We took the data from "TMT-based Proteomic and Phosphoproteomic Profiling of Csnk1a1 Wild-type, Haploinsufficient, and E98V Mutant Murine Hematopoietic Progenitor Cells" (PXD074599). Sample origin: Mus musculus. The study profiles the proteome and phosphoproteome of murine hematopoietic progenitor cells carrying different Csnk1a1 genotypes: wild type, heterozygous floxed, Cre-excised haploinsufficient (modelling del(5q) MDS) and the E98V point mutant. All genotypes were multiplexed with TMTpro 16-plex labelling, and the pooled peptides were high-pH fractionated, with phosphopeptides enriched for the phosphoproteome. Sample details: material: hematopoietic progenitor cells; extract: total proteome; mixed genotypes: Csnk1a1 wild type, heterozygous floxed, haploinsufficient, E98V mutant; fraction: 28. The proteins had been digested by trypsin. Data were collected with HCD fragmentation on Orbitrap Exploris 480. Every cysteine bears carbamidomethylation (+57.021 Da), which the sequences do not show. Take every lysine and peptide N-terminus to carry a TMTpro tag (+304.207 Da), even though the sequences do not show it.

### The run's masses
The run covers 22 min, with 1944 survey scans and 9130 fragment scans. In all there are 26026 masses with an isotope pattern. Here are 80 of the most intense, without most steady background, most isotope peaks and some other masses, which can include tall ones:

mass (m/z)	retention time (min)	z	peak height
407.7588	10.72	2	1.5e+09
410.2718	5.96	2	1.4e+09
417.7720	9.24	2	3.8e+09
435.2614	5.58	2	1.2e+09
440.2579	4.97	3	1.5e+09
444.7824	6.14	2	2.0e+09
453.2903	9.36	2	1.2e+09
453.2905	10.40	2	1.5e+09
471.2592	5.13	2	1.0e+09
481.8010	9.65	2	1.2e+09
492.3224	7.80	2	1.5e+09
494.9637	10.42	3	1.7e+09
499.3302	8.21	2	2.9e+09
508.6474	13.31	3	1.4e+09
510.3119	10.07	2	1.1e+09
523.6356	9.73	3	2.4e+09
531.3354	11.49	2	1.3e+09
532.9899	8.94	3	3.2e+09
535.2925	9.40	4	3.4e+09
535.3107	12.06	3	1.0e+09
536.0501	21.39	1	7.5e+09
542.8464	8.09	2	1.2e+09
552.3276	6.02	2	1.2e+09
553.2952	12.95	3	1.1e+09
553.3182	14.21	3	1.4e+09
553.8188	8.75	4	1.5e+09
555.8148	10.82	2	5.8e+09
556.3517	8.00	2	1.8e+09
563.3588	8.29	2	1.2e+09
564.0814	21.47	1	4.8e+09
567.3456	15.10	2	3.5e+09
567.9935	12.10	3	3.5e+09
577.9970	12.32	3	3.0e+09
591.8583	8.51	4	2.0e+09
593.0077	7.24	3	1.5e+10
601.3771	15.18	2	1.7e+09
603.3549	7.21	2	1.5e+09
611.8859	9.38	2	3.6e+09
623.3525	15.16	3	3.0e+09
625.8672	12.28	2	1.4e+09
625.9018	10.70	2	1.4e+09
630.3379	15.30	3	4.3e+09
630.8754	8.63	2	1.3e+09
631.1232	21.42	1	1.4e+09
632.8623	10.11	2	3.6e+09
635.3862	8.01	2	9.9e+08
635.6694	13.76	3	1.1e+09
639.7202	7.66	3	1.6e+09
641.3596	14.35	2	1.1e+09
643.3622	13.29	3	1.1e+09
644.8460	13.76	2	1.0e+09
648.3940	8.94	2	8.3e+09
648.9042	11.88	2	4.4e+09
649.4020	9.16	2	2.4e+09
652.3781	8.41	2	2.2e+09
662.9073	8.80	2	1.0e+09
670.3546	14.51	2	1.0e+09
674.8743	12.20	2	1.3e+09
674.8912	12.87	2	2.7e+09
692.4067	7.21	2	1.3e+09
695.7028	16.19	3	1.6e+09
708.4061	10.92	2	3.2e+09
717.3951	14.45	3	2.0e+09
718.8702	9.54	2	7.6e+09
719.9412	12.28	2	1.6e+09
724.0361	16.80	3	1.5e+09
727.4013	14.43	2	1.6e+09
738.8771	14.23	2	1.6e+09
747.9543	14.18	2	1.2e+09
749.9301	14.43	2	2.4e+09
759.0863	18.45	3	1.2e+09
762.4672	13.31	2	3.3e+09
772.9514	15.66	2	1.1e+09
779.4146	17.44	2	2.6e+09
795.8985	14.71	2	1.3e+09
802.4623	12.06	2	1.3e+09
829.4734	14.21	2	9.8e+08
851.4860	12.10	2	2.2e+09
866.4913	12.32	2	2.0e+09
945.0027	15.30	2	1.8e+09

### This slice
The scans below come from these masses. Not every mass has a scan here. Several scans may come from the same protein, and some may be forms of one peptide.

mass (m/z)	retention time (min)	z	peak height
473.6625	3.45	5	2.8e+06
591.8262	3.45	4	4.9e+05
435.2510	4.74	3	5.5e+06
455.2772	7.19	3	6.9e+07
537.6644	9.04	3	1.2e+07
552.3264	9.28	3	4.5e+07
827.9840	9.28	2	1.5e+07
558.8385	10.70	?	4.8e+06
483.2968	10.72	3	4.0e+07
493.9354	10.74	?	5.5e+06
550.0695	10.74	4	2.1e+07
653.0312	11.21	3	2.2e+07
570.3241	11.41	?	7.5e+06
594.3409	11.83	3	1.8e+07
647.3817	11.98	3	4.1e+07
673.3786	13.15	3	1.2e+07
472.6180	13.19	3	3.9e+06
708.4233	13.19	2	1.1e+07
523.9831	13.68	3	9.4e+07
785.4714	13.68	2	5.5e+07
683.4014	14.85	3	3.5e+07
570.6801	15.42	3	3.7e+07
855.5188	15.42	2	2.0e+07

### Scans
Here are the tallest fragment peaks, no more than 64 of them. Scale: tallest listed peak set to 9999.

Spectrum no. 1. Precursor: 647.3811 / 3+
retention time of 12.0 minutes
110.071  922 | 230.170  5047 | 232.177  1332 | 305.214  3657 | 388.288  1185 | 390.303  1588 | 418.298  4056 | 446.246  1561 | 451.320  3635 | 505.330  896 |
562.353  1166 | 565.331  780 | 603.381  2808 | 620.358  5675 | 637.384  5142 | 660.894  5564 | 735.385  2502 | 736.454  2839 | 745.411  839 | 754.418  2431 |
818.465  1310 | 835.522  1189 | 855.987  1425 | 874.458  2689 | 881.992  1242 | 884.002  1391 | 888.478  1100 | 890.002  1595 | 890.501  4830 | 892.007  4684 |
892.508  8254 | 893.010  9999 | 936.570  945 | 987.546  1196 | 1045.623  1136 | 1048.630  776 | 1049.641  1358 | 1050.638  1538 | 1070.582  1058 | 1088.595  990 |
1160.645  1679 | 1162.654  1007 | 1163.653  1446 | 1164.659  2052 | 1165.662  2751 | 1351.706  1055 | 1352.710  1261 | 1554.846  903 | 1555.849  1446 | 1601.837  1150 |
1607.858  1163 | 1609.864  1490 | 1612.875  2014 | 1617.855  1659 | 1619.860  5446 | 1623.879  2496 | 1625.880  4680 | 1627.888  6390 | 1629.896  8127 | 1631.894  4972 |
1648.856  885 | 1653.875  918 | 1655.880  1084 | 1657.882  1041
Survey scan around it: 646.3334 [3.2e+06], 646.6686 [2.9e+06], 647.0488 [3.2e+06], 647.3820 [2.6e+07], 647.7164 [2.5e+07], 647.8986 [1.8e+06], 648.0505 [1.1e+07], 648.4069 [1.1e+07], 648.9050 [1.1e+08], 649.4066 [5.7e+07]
Interpreted peaks:
tag ion: 305.214
a_1: 390.303
b_1: 418.298
b_5(2+): 446.246
y_1: 451.320
b_2: 505.330
y_2-H2O: 562.353
y_8(2+): 603.381
b_3: 620.358
y_3: 637.384
y_9(2+): 660.894
b_4: 735.385
y_4: 736.454
b_11(2+): 745.411
y_5: 835.522
b_5-NH3: 874.458
y_6: 936.570
b_6-NH3: 987.546
b_7-NH3: 1088.595
Peptide call: ISDDRLTVVGEK, probability 99%

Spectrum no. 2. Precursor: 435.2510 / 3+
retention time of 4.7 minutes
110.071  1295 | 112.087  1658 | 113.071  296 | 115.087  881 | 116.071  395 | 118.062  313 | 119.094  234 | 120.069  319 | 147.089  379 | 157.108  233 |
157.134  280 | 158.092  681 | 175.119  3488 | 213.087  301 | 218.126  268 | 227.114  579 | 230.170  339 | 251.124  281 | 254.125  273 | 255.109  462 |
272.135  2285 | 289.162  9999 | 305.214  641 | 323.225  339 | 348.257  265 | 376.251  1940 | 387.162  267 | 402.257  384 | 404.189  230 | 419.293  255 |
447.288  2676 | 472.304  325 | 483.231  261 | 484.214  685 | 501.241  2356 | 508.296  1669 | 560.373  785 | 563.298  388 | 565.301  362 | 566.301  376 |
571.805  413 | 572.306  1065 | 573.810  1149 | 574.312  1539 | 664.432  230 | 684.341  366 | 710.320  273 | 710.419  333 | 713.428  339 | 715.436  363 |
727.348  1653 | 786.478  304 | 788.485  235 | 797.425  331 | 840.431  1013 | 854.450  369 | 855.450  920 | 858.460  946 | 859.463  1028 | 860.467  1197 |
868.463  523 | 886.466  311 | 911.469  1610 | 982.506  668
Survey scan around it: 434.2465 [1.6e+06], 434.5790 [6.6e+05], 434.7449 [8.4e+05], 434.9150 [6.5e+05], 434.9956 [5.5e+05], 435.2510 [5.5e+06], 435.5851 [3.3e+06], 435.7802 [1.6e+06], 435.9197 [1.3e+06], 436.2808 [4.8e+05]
Interpreted peaks:
imm(R-NH3): 112.087
y_1-H2O: 157.108
y_1-NH3: 158.092
y_1: 175.119
int PD: 213.087
y_4(2+): 251.124
y_2-NH3: 272.135
y_2: 289.162
tag ion: 305.214
a_1: 348.257
b_1: 376.251
y_3-NH3: 387.162
b_5(2+): 402.257
y_3: 404.189
a_2: 419.293
b_2: 447.288
y_4-H2O: 483.231
y_4-NH3: 484.214
y_4: 501.241
b_7(2+): 508.296
b_3: 560.373
y_6-NH3: 727.348
b_5-NH3: 786.478
y_7-NH3: 840.431
y_8-NH3: 911.469
Peptide call: AALSRPDNR, probability 99%

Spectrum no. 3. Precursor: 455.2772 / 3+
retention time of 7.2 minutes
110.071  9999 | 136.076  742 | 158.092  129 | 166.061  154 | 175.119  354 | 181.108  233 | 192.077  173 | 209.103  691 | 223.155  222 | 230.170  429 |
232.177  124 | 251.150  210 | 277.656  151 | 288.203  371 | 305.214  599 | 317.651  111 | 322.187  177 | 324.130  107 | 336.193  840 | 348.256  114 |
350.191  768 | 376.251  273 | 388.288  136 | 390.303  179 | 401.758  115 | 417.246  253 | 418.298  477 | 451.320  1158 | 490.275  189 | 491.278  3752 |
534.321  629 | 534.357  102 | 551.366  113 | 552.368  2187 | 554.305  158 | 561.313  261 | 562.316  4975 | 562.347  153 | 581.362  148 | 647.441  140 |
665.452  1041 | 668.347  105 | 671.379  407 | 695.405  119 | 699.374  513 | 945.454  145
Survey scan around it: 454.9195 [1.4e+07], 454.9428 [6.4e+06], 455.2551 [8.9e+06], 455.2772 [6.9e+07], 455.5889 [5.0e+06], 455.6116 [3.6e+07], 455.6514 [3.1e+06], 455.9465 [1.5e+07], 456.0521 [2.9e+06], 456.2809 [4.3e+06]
Interpreted peaks:
imm(H): 110.071
int AH-CO: 181.108
int AH: 209.103
int HL-CO: 223.155
int HL: 251.150
tag ion: 305.214
int AHL: 322.187
b_4(2+): 350.191
y_4(2+): 401.758
y_1: 451.320
b_2: 491.278
a_3: 534.321
y_2-H2O: 534.357
y_2: 552.368
b_3: 562.316
y_3-H2O: 647.441
y_3: 665.452
a_4: 671.379
b_4: 699.374
Peptide call: GEAHLTK, probability 98%

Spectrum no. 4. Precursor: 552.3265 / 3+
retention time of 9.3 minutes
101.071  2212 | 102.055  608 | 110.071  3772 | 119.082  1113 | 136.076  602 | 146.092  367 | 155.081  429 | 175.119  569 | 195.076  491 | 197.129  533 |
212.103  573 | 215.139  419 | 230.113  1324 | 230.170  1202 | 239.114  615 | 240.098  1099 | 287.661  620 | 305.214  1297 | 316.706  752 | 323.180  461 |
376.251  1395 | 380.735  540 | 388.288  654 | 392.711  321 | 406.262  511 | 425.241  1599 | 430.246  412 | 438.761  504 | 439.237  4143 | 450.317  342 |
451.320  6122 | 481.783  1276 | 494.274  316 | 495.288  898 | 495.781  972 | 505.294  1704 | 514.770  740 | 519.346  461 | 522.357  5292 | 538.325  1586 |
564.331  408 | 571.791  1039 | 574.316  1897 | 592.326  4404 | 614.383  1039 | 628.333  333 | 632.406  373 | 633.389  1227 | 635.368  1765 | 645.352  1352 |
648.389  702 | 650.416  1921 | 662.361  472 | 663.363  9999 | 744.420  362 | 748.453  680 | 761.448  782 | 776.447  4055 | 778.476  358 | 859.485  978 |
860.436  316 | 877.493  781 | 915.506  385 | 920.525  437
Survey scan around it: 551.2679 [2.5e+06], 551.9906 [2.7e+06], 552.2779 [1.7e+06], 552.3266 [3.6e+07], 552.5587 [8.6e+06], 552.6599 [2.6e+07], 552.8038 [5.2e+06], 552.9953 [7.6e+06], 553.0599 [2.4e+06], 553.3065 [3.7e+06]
Interpreted peaks:
imm(Q): 101.071
imm(E): 102.055
int LT-H2O: 197.129
int TQ-H2O: 212.103
int LT: 215.139
int TQ: 230.113
tag ion: 305.214
b_1: 376.251
y_1: 451.320
b_2: 505.294
y_2: 522.357
a_3: 564.331
b_3-H2O: 574.316
b_3: 592.326
y_3-H2O: 632.406
y_3-NH3: 633.389
a_4: 635.368
b_4-H2O: 645.352
y_3: 650.416
b_4: 663.363
a_5: 748.453
y_4-NH3: 761.448
b_5: 776.447
y_4: 778.476
b_6-H2O: 859.485
b_6: 877.493
Peptide call: AESALTQQAK, probability 99%

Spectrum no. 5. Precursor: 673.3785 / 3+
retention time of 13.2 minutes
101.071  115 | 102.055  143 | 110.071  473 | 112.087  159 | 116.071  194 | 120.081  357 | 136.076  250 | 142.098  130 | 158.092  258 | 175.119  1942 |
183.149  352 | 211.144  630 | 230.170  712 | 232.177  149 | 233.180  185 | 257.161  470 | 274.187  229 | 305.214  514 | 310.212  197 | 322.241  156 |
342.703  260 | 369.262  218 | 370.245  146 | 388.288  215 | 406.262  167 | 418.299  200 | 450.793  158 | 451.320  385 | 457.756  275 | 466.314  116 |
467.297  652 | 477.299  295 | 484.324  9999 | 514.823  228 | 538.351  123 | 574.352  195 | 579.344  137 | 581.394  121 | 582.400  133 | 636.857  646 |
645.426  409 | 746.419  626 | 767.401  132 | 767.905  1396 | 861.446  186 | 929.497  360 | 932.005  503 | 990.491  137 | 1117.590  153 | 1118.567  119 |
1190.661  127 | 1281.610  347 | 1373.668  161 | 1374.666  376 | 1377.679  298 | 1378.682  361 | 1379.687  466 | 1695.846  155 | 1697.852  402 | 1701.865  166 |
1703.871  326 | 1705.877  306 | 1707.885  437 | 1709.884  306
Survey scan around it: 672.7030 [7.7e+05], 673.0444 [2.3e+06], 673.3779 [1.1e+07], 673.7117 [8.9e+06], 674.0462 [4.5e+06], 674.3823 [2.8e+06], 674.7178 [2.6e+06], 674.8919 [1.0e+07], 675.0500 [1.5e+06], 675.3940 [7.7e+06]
Interpreted peaks:
imm(Q): 101.071
imm(E): 102.055
imm(R-NH3): 112.087
imm(F): 120.081
imm(Y): 136.076
y_1-NH3: 158.092
y_1: 175.119
int PL-CO: 183.149
int PL: 211.144
y_2-NH3: 257.161
y_2: 274.187
tag ion: 305.214
int PLV: 310.212
b_1(2+): 369.262
y_3-NH3: 370.245
b_2(2+): 450.793
y_4-H2O: 466.314
y_4-NH3: 467.297
y_4: 484.324
b_3(2+): 514.823
b_4(2+): 579.344
b_5(2+): 636.857
y_6: 746.419
b_7(2+): 767.905
y_7: 861.446
y_8: 990.491
y_10: 1281.610
Peptide call: KYQEDFDPLVR, probability 99%

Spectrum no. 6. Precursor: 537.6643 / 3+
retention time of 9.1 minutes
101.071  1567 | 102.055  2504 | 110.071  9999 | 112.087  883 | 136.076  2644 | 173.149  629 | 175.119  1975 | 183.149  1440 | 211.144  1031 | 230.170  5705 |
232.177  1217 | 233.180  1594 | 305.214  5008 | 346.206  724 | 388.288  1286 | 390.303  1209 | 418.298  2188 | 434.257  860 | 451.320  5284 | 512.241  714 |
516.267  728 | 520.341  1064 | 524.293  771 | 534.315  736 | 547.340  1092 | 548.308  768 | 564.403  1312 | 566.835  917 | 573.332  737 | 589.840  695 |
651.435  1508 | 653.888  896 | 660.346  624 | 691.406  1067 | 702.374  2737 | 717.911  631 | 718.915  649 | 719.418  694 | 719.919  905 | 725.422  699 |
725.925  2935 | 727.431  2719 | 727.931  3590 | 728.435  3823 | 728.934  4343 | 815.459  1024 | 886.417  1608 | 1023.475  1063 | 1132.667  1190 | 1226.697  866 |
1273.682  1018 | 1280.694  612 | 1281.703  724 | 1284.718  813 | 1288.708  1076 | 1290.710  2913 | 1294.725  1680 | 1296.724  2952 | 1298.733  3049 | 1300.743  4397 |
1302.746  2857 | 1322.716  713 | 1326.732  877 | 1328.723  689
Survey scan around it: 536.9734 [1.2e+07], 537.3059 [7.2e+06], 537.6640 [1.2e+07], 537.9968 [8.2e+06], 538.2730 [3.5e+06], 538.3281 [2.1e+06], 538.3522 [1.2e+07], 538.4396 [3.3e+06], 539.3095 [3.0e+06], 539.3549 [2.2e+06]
Interpreted peaks:
imm(Q): 101.071
imm(E): 102.055
imm(R-NH3): 112.087
tag ion: 305.214
b_1: 434.257
y_1: 451.320
b_6(2+): 524.293
y_2: 564.403
b_2-NH3: 573.332
y_3: 651.435
a_3: 691.406
b_3-NH3: 702.374
b_4-NH3: 815.459
Peptide call: EREIQSLK, probability 90%

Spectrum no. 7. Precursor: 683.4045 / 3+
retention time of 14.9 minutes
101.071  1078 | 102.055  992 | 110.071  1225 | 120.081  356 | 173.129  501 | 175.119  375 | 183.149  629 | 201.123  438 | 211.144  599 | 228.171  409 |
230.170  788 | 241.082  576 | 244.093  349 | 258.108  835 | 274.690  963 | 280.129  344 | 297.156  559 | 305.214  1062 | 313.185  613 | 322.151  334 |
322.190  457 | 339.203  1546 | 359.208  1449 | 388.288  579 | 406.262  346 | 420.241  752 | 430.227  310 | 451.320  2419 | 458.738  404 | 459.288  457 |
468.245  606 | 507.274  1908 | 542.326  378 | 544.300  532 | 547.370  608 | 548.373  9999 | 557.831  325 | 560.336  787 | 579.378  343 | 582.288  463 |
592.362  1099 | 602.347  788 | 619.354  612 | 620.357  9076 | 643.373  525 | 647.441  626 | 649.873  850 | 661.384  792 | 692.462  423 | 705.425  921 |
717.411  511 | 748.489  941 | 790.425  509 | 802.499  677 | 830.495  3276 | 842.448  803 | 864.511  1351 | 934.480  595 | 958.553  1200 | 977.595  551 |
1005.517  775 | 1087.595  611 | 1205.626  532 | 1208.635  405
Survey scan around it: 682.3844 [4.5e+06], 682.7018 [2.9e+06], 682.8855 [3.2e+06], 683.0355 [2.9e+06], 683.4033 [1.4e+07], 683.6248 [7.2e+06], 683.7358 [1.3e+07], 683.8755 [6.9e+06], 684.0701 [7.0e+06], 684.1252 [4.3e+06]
Interpreted peaks:
imm(Q): 101.071
imm(E): 102.055
int SL-CO: 173.129
int LP-CO: 183.149
int SL: 201.123
int LP: 211.144
int EN: 244.093
int QE: 258.108
y_2(2+): 274.690
tag ion: 305.214
int PLQ: 339.203
b_1: 420.241
y_1: 451.320
int PLQE: 468.245
b_2: 507.274
y_2: 548.373
int PLQEN: 582.288
a_3: 592.362
b_3-H2O: 602.347
b_3: 620.357
y_3: 647.441
b_4: 717.411
y_4: 748.489
a_5: 802.499
b_5: 830.495
b_6: 958.553
b_7: 1087.595
Peptide call: DSLPLQENVTVPK, probability 90%

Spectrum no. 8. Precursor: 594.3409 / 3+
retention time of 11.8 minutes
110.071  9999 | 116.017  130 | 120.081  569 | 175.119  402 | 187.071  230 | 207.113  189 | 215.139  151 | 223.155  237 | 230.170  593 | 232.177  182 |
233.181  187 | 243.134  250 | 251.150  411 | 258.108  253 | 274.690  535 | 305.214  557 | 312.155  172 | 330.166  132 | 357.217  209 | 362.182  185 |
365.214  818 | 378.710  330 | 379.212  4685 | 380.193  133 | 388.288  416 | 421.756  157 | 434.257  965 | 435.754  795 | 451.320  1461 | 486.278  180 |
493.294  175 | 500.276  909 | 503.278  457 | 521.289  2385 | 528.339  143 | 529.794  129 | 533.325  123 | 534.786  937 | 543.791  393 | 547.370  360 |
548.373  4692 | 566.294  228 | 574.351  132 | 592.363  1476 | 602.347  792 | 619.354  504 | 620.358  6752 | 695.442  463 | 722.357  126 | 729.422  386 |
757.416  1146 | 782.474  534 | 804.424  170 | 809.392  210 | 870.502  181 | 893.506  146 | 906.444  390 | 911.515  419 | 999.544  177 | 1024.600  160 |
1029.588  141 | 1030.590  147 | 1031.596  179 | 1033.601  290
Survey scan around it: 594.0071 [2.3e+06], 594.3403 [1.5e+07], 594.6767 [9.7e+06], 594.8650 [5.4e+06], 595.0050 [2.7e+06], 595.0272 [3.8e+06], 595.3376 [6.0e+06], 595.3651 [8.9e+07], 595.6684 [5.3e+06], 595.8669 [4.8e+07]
Interpreted peaks:
imm(H): 110.071
imm(F): 120.081
int LE-CO: 215.139
int HL-CO: 223.155
int LE: 243.134
int HL: 251.150
y_2(2+): 274.690
tag ion: 305.214
int LES-H2O: 312.155
int LES: 330.166
int HLE-H2O: 362.182
b_4(2+): 379.212
int HLE: 380.193
b_1: 434.257
b_5(2+): 435.754
y_1: 451.320
a_2: 493.294
b_6(2+): 500.276
b_2-H2O: 503.278
b_2: 521.289
b_7-H2O(2+): 534.786
b_7(2+): 543.791
y_2: 548.373
a_3: 592.363
b_3-H2O: 602.347
b_3: 620.358
y_3: 695.442
a_4: 729.422
b_4: 757.416
y_4: 782.474
b_5: 870.502
y_5-H2O: 893.506
y_5: 911.515
b_6: 999.544
y_6: 1024.600
Peptide call: ESVHLESFPK, probability 99%

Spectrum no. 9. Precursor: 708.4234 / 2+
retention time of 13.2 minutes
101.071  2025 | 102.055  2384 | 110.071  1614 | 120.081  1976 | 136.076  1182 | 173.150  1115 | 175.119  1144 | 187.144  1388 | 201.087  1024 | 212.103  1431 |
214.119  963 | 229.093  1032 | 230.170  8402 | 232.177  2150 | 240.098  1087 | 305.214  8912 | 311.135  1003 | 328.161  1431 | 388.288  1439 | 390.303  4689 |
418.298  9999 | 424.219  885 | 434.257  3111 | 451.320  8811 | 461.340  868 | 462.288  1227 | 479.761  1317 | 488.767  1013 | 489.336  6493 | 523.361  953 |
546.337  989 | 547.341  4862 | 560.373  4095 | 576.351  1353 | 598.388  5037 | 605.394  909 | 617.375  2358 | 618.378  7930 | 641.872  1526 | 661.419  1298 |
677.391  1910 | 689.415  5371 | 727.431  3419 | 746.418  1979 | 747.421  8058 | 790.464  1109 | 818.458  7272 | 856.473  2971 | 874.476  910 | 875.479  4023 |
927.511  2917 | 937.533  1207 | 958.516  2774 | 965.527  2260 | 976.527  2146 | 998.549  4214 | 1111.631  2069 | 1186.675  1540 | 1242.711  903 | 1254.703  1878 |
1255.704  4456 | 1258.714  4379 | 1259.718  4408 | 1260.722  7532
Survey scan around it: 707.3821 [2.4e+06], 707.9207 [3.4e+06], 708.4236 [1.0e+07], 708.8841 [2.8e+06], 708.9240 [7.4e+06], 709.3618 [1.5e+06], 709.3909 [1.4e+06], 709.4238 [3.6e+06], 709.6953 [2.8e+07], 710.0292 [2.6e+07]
Interpreted peaks:
imm(E): 102.055
imm(F): 120.081
tag ion: 305.214
a_1: 390.303
b_1: 418.298
y_1: 451.320
a_2: 461.340
b_2: 489.336
b_3: 560.373
y_2: 598.388
a_4: 661.419
b_4: 689.415
y_3: 727.431
a_5: 790.464
b_5: 818.458
y_4: 856.473
y_5: 927.511
a_6: 937.533
b_6: 965.527
y_6: 998.549
Peptide call: LAAEEFK, probability 99%

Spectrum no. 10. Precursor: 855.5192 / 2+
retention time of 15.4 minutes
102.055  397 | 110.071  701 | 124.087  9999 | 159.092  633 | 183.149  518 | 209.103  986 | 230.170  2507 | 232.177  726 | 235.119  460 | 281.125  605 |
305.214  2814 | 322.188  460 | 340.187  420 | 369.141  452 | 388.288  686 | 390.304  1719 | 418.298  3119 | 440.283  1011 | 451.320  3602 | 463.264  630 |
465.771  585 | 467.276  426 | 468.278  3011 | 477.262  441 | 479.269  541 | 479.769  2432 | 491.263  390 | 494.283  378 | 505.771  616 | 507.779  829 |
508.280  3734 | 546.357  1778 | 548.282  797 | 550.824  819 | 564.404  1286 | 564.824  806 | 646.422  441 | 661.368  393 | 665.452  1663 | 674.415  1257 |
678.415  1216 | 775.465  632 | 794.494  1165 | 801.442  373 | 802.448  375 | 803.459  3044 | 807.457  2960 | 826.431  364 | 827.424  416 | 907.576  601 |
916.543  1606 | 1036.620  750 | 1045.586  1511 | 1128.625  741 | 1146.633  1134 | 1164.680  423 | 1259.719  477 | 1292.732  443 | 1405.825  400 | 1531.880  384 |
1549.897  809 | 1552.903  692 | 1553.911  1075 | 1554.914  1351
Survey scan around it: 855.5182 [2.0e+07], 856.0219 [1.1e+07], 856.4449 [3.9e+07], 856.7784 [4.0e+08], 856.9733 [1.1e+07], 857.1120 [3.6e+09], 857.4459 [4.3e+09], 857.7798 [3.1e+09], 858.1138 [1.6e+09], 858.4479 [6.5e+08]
Interpreted peaks:
imm(E): 102.055
tag ion: 305.214
a_1: 390.304
b_1: 418.298
y_1: 451.320
b_2: 546.357
y_2: 564.404
a_3: 646.422
y_3: 665.452
b_3: 674.415
a_4: 775.465
y_4: 794.494
b_4: 803.459
y_5: 907.576
b_5: 916.543
y_6: 1036.620
b_6: 1045.586
b_7-H2O: 1128.625
b_7: 1146.633
y_7: 1164.680
b_8: 1259.719
y_8: 1292.732
Peptide call: LQQEIETLK, probability 99%

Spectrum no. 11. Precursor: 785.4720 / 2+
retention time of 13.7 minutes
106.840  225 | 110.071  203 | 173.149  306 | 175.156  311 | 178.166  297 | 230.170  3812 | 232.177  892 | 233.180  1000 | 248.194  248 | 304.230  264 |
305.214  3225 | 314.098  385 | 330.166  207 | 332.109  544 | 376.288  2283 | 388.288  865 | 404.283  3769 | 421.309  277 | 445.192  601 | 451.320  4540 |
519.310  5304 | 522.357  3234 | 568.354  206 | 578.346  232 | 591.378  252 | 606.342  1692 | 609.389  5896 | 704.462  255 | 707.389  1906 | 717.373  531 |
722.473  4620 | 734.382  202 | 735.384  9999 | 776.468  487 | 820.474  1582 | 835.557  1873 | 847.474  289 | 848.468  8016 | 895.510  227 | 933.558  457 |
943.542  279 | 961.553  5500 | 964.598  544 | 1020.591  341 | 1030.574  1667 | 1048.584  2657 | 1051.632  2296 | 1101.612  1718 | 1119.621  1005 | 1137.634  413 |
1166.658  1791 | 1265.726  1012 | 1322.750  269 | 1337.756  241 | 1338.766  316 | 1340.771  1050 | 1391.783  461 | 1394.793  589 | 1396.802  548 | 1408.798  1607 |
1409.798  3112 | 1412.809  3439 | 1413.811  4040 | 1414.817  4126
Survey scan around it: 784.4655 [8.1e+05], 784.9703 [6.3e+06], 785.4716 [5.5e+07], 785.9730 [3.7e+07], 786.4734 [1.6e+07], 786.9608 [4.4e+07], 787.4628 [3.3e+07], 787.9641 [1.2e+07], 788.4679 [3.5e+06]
Interpreted peaks:
tag ion: 305.214
int DSE-H2O: 314.098
int SEI: 330.166
int DSE: 332.109
a_1: 376.288
b_1: 404.283
int DSEI: 445.192
y_1: 451.320
b_2: 519.310
y_2: 522.357
a_3: 578.346
y_3-H2O: 591.378
b_3: 606.342
y_3: 609.389
y_4-H2O: 704.462
a_4: 707.389
b_4-H2O: 717.373
y_4: 722.473
b_4: 735.384
precursor-H2O(2+): 776.468
a_5: 820.474
y_5: 835.557
b_5: 848.468
a_6: 933.558
b_6-H2O: 943.542
b_6: 961.553
y_6: 964.598
a_7: 1020.591
b_7-H2O: 1030.574
b_7: 1048.584
y_7: 1051.632
b_8-H2O: 1101.612
b_8: 1119.621
y_8: 1166.658
Peptide call: VDSEILSAK, probability 99%

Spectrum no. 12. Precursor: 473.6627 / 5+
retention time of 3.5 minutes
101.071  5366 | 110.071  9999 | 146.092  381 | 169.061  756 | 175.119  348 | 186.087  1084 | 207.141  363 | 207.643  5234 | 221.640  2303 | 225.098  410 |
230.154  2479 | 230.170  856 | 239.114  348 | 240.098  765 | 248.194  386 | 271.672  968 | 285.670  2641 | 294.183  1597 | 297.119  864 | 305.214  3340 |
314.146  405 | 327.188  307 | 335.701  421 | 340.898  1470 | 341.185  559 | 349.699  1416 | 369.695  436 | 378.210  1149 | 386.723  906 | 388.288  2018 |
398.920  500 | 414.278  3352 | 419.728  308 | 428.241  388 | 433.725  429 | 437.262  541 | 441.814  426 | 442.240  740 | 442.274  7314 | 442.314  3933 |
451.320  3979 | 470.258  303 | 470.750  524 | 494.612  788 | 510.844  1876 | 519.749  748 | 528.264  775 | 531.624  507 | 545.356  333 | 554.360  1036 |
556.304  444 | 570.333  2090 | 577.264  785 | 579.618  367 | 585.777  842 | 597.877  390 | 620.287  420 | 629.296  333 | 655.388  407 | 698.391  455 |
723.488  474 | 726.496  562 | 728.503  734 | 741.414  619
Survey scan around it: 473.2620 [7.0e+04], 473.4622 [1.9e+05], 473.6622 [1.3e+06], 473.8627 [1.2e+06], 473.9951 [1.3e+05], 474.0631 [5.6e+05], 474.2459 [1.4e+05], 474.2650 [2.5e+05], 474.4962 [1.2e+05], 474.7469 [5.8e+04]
Interpreted peaks:
imm(Q): 101.071
imm(H): 110.071
int QG: 186.087
b_1(2+): 221.640
int SH: 225.098
b_2(2+): 285.670
tag ion: 305.214
int QQG: 314.146
y_3(3+): 340.898
b_3-NH3(2+): 341.185
b_3(2+): 349.699
b_4-NH3(2+): 369.695
b_4(2+): 378.210
y_5(3+): 398.920
a_1: 414.278
b_5-NH3(2+): 433.725
y_6(3+): 437.262
b_5(2+): 442.240
b_1: 442.274
y_2(2+): 442.314
y_1: 451.320
precursor-NH3(5+): 470.258
b_6(2+): 470.750
y_8(3+): 494.612
y_3(2+): 510.844
b_7-NH3(2+): 519.749
b_7(2+): 528.264
y_4-H2O(2+): 545.356
y_4(2+): 554.360
y_10(3+): 556.304
b_2: 570.333
b_8-NH3(2+): 577.264
b_8(2+): 585.777
y_5(2+): 597.877
b_9-H2O(2+): 620.287
b_9(2+): 629.296
y_6(2+): 655.388
b_3: 698.391
y_8(2+): 741.414
Peptide call: HQQGQGDDSSHKK, probability 99%

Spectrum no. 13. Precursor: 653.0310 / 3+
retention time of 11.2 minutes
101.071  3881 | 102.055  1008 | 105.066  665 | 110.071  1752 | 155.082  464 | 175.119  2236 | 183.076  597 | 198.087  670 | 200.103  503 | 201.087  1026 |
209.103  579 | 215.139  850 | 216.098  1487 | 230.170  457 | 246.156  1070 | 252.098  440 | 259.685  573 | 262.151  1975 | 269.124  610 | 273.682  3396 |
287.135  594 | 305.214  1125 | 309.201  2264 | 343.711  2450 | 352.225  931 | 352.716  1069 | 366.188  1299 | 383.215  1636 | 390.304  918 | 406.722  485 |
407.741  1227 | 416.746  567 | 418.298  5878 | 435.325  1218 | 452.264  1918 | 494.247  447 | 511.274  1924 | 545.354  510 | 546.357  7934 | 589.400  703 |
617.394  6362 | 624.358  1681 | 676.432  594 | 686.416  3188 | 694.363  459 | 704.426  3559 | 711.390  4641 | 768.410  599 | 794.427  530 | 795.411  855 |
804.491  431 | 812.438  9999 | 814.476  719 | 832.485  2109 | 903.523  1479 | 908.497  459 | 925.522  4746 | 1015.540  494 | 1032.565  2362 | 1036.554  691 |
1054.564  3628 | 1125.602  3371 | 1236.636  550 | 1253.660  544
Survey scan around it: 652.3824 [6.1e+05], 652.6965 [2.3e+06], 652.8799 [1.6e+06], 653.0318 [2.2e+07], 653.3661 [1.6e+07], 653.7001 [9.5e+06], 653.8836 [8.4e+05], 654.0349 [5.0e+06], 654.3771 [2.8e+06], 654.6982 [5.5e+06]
Interpreted peaks:
imm(Q): 101.071
imm(E): 102.055
imm(H): 110.071
y_1: 175.119
int AE-H2O: 183.076
int SQ-H2O: 198.087
int QA: 200.103
int AE: 201.087
int HA: 209.103
int IT: 215.139
int SQ: 216.098
y_2: 246.156
int QAS-H2O: 269.124
int QAS: 287.135
tag ion: 305.214
y_3-NH3: 366.188
y_3: 383.215
a_1: 390.304
y_7(2+): 406.722
b_1: 418.298
y_4-NH3: 494.247
y_4: 511.274
b_2: 546.357
a_3: 589.400
b_3: 617.394
y_5: 624.358
a_4: 676.432
b_4-H2O: 686.416
y_6-NH3: 694.363
b_4: 704.426
y_6: 711.390
y_7-H2O: 794.427
y_7-NH3: 795.411
a_5: 804.491
y_7: 812.438
b_5-H2O: 814.476
b_5: 832.485
b_6: 903.523
y_8-NH3: 908.497
y_8: 925.522
b_7-NH3: 1015.540
b_7: 1032.565
y_9-H2O: 1036.554
y_9: 1054.564
y_10: 1125.602
y_11-NH3: 1236.636
y_11: 1253.660
Peptide call: LQASQAEITSLQHAR, probability 99%

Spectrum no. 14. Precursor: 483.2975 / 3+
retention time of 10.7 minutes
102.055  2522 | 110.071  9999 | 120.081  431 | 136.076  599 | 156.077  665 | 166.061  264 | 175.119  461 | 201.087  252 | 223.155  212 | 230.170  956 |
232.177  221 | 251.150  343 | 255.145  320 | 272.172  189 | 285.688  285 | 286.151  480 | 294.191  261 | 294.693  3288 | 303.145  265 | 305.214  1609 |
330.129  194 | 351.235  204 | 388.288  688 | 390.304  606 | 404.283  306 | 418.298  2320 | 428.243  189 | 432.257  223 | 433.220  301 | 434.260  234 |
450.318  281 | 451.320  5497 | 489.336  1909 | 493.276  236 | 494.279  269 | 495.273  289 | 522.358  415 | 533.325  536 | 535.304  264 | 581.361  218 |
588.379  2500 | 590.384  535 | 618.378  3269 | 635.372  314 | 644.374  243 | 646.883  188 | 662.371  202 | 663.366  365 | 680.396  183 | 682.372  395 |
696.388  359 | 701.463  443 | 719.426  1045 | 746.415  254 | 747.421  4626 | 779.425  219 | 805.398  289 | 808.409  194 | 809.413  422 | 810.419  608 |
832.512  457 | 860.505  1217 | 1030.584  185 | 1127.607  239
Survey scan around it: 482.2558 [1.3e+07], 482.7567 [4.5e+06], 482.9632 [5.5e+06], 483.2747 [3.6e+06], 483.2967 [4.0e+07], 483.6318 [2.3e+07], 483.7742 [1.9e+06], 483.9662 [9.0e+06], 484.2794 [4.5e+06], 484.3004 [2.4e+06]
Interpreted peaks:
imm(E): 102.055
imm(H): 110.071
int AE: 201.087
int LH-CO: 223.155
int LH: 251.150
y_2(2+): 294.693
tag ion: 305.214
int AEE: 330.129
y_3(2+): 351.235
a_1: 390.304
b_1: 418.298
y_1: 451.320
b_2: 489.336
y_2: 588.379
a_3: 590.384
b_3: 618.378
y_3: 701.463
a_4: 719.426
b_4: 747.421
a_5: 832.512
b_5: 860.505
y_6: 1030.584
Peptide call: LAEELHK, probability 98%

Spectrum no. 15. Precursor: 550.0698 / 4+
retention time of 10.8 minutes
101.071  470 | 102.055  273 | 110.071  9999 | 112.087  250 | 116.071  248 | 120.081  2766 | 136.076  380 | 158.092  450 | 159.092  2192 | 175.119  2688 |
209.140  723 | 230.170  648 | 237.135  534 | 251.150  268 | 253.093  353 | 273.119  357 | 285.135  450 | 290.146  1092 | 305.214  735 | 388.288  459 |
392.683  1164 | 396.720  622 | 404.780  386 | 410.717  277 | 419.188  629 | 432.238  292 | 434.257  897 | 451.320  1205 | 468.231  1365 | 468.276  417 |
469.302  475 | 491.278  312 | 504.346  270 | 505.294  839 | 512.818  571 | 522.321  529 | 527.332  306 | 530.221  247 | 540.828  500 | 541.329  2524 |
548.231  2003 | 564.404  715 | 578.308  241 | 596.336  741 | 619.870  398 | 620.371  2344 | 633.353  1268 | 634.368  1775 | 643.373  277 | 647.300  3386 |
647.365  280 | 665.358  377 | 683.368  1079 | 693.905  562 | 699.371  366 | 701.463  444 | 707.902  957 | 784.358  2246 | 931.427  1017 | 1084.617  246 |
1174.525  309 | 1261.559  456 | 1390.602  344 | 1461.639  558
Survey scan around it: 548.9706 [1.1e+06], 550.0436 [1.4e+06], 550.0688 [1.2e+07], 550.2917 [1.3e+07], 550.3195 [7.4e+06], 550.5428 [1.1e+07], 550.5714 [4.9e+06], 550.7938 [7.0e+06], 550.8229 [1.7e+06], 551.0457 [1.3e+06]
Interpreted peaks:
imm(Q): 101.071
imm(E): 102.055
imm(H): 110.071
tag ion: 305.214
b_1: 434.257
y_1: 451.320
b_2: 505.294
y_2: 564.404
b_8(2+): 578.308
b_3: 633.353
b_10(2+): 699.371
y_3: 701.463
Peptide call: EAQVSAQHLEVHLK, probability 99%

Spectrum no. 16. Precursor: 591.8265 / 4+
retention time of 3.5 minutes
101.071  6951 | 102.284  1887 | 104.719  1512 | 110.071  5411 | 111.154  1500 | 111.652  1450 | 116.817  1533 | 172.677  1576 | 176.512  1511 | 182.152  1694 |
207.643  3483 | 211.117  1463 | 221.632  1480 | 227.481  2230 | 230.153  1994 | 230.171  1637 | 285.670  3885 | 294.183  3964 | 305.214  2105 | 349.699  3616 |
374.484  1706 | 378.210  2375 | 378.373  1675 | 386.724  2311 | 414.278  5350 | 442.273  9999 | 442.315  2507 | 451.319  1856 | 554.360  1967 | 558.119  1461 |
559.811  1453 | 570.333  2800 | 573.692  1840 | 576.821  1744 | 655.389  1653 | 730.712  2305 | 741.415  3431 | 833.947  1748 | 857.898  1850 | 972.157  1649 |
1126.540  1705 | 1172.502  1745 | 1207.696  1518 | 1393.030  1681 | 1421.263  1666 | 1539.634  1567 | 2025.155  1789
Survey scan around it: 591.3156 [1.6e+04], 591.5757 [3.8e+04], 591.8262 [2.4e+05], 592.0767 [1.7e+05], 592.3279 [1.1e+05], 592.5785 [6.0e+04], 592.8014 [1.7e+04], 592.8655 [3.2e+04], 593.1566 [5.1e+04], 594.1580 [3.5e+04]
Same neutral mass as scan 12, in a different charge state and at about the same time. Shared peaks include that scan's b_2(2+), b_3(2+), b_4(2+), y_1, y_2(2+), y_4(2+), y_6(2+) and y_8(2+).
Interpreted peaks:
imm(Q): 101.071
imm(H): 110.071
b_2(2+): 285.670
tag ion: 305.214
b_3(2+): 349.699
b_4(2+): 378.210
a_1: 414.278
b_1: 442.273
y_2(2+): 442.315
y_1: 451.319
y_4(2+): 554.360
b_2: 570.333
y_6(2+): 655.389
y_8(2+): 741.415
y_10(2+): 833.947
Peptide call: HQQGQGDDSSHKK, probability 99%

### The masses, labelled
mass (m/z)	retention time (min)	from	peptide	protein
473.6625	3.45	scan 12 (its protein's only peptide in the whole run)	HQQGQGDDSSHKK	Dyrk1a (rests on one peptide)
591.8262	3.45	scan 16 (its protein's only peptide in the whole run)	HQQGQGDDSSHKK	Dyrk1a (rests on one peptide)
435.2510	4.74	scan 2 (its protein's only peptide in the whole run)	AALSRPDNR	Ubr3 (rests on one peptide)
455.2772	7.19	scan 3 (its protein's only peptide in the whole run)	GEAHLTK	Pcdh10 (rests on one peptide)
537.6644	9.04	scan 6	EREIQSLK	Golga3
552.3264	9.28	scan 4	AESALTQQAK	Kif2c
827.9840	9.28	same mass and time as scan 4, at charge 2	AESALTQQAK	Kif2c
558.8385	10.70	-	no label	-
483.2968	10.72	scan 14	LAEELHK	Mms19 (or a close relative)
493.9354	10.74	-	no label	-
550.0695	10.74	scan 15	EAQVSAQHLEVHLK	Cit
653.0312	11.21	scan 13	LQASQAEITSLQHAR	Golga3
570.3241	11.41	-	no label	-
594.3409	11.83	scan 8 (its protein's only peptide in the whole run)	ESVHLESFPK	Sin3a (rests on one peptide)
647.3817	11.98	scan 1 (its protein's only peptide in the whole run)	ISDDRLTVVGEK	Ash2l (rests on one peptide)
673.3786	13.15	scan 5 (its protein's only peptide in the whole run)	KYQEDFDPLVR	Qtrt2 (rests on one peptide)
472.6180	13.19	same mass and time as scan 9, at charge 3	LAAEEFK	Cit
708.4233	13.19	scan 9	LAAEEFK	Cit
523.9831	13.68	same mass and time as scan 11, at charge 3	VDSEILSAK	Mms19
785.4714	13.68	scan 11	VDSEILSAK	Mms19
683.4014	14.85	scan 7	DSLPLQENVTVPK	Kif2c
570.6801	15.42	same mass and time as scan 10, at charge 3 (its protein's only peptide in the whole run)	LQQEIETLK	Ccdc93 (rests on one peptide)
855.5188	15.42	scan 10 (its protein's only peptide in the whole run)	LQQEIETLK	Ccdc93 (rests on one peptide)

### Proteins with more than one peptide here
- Scans 4 and 7: 2 peptides of Kinesin-like protein KIF2C (Kif2c, Q922S8). These scans cover residues 75-87 and 676-685 of its 721 residues.
- Scans 6 and 13: 2 peptides of Golgin subfamily A member 3 (Golga3, P55937). These scans cover residues 557-571 and 1293-1300 of its 1487 residues.
- Scans 9 and 15: 2 peptides of Citron Rho-interacting kinase (Cit, P49025). These scans cover residues 593-599 and 743-756 of its 2055 residues.
- Scans 11 and 14: 2 peptides of MMS19 nucleotide excision repair protein homolog (Mms19, Q9D071). These scans cover residues 268-276 and 530-536 of its 1031 residues. 1 of the peptides could also come from a close relative.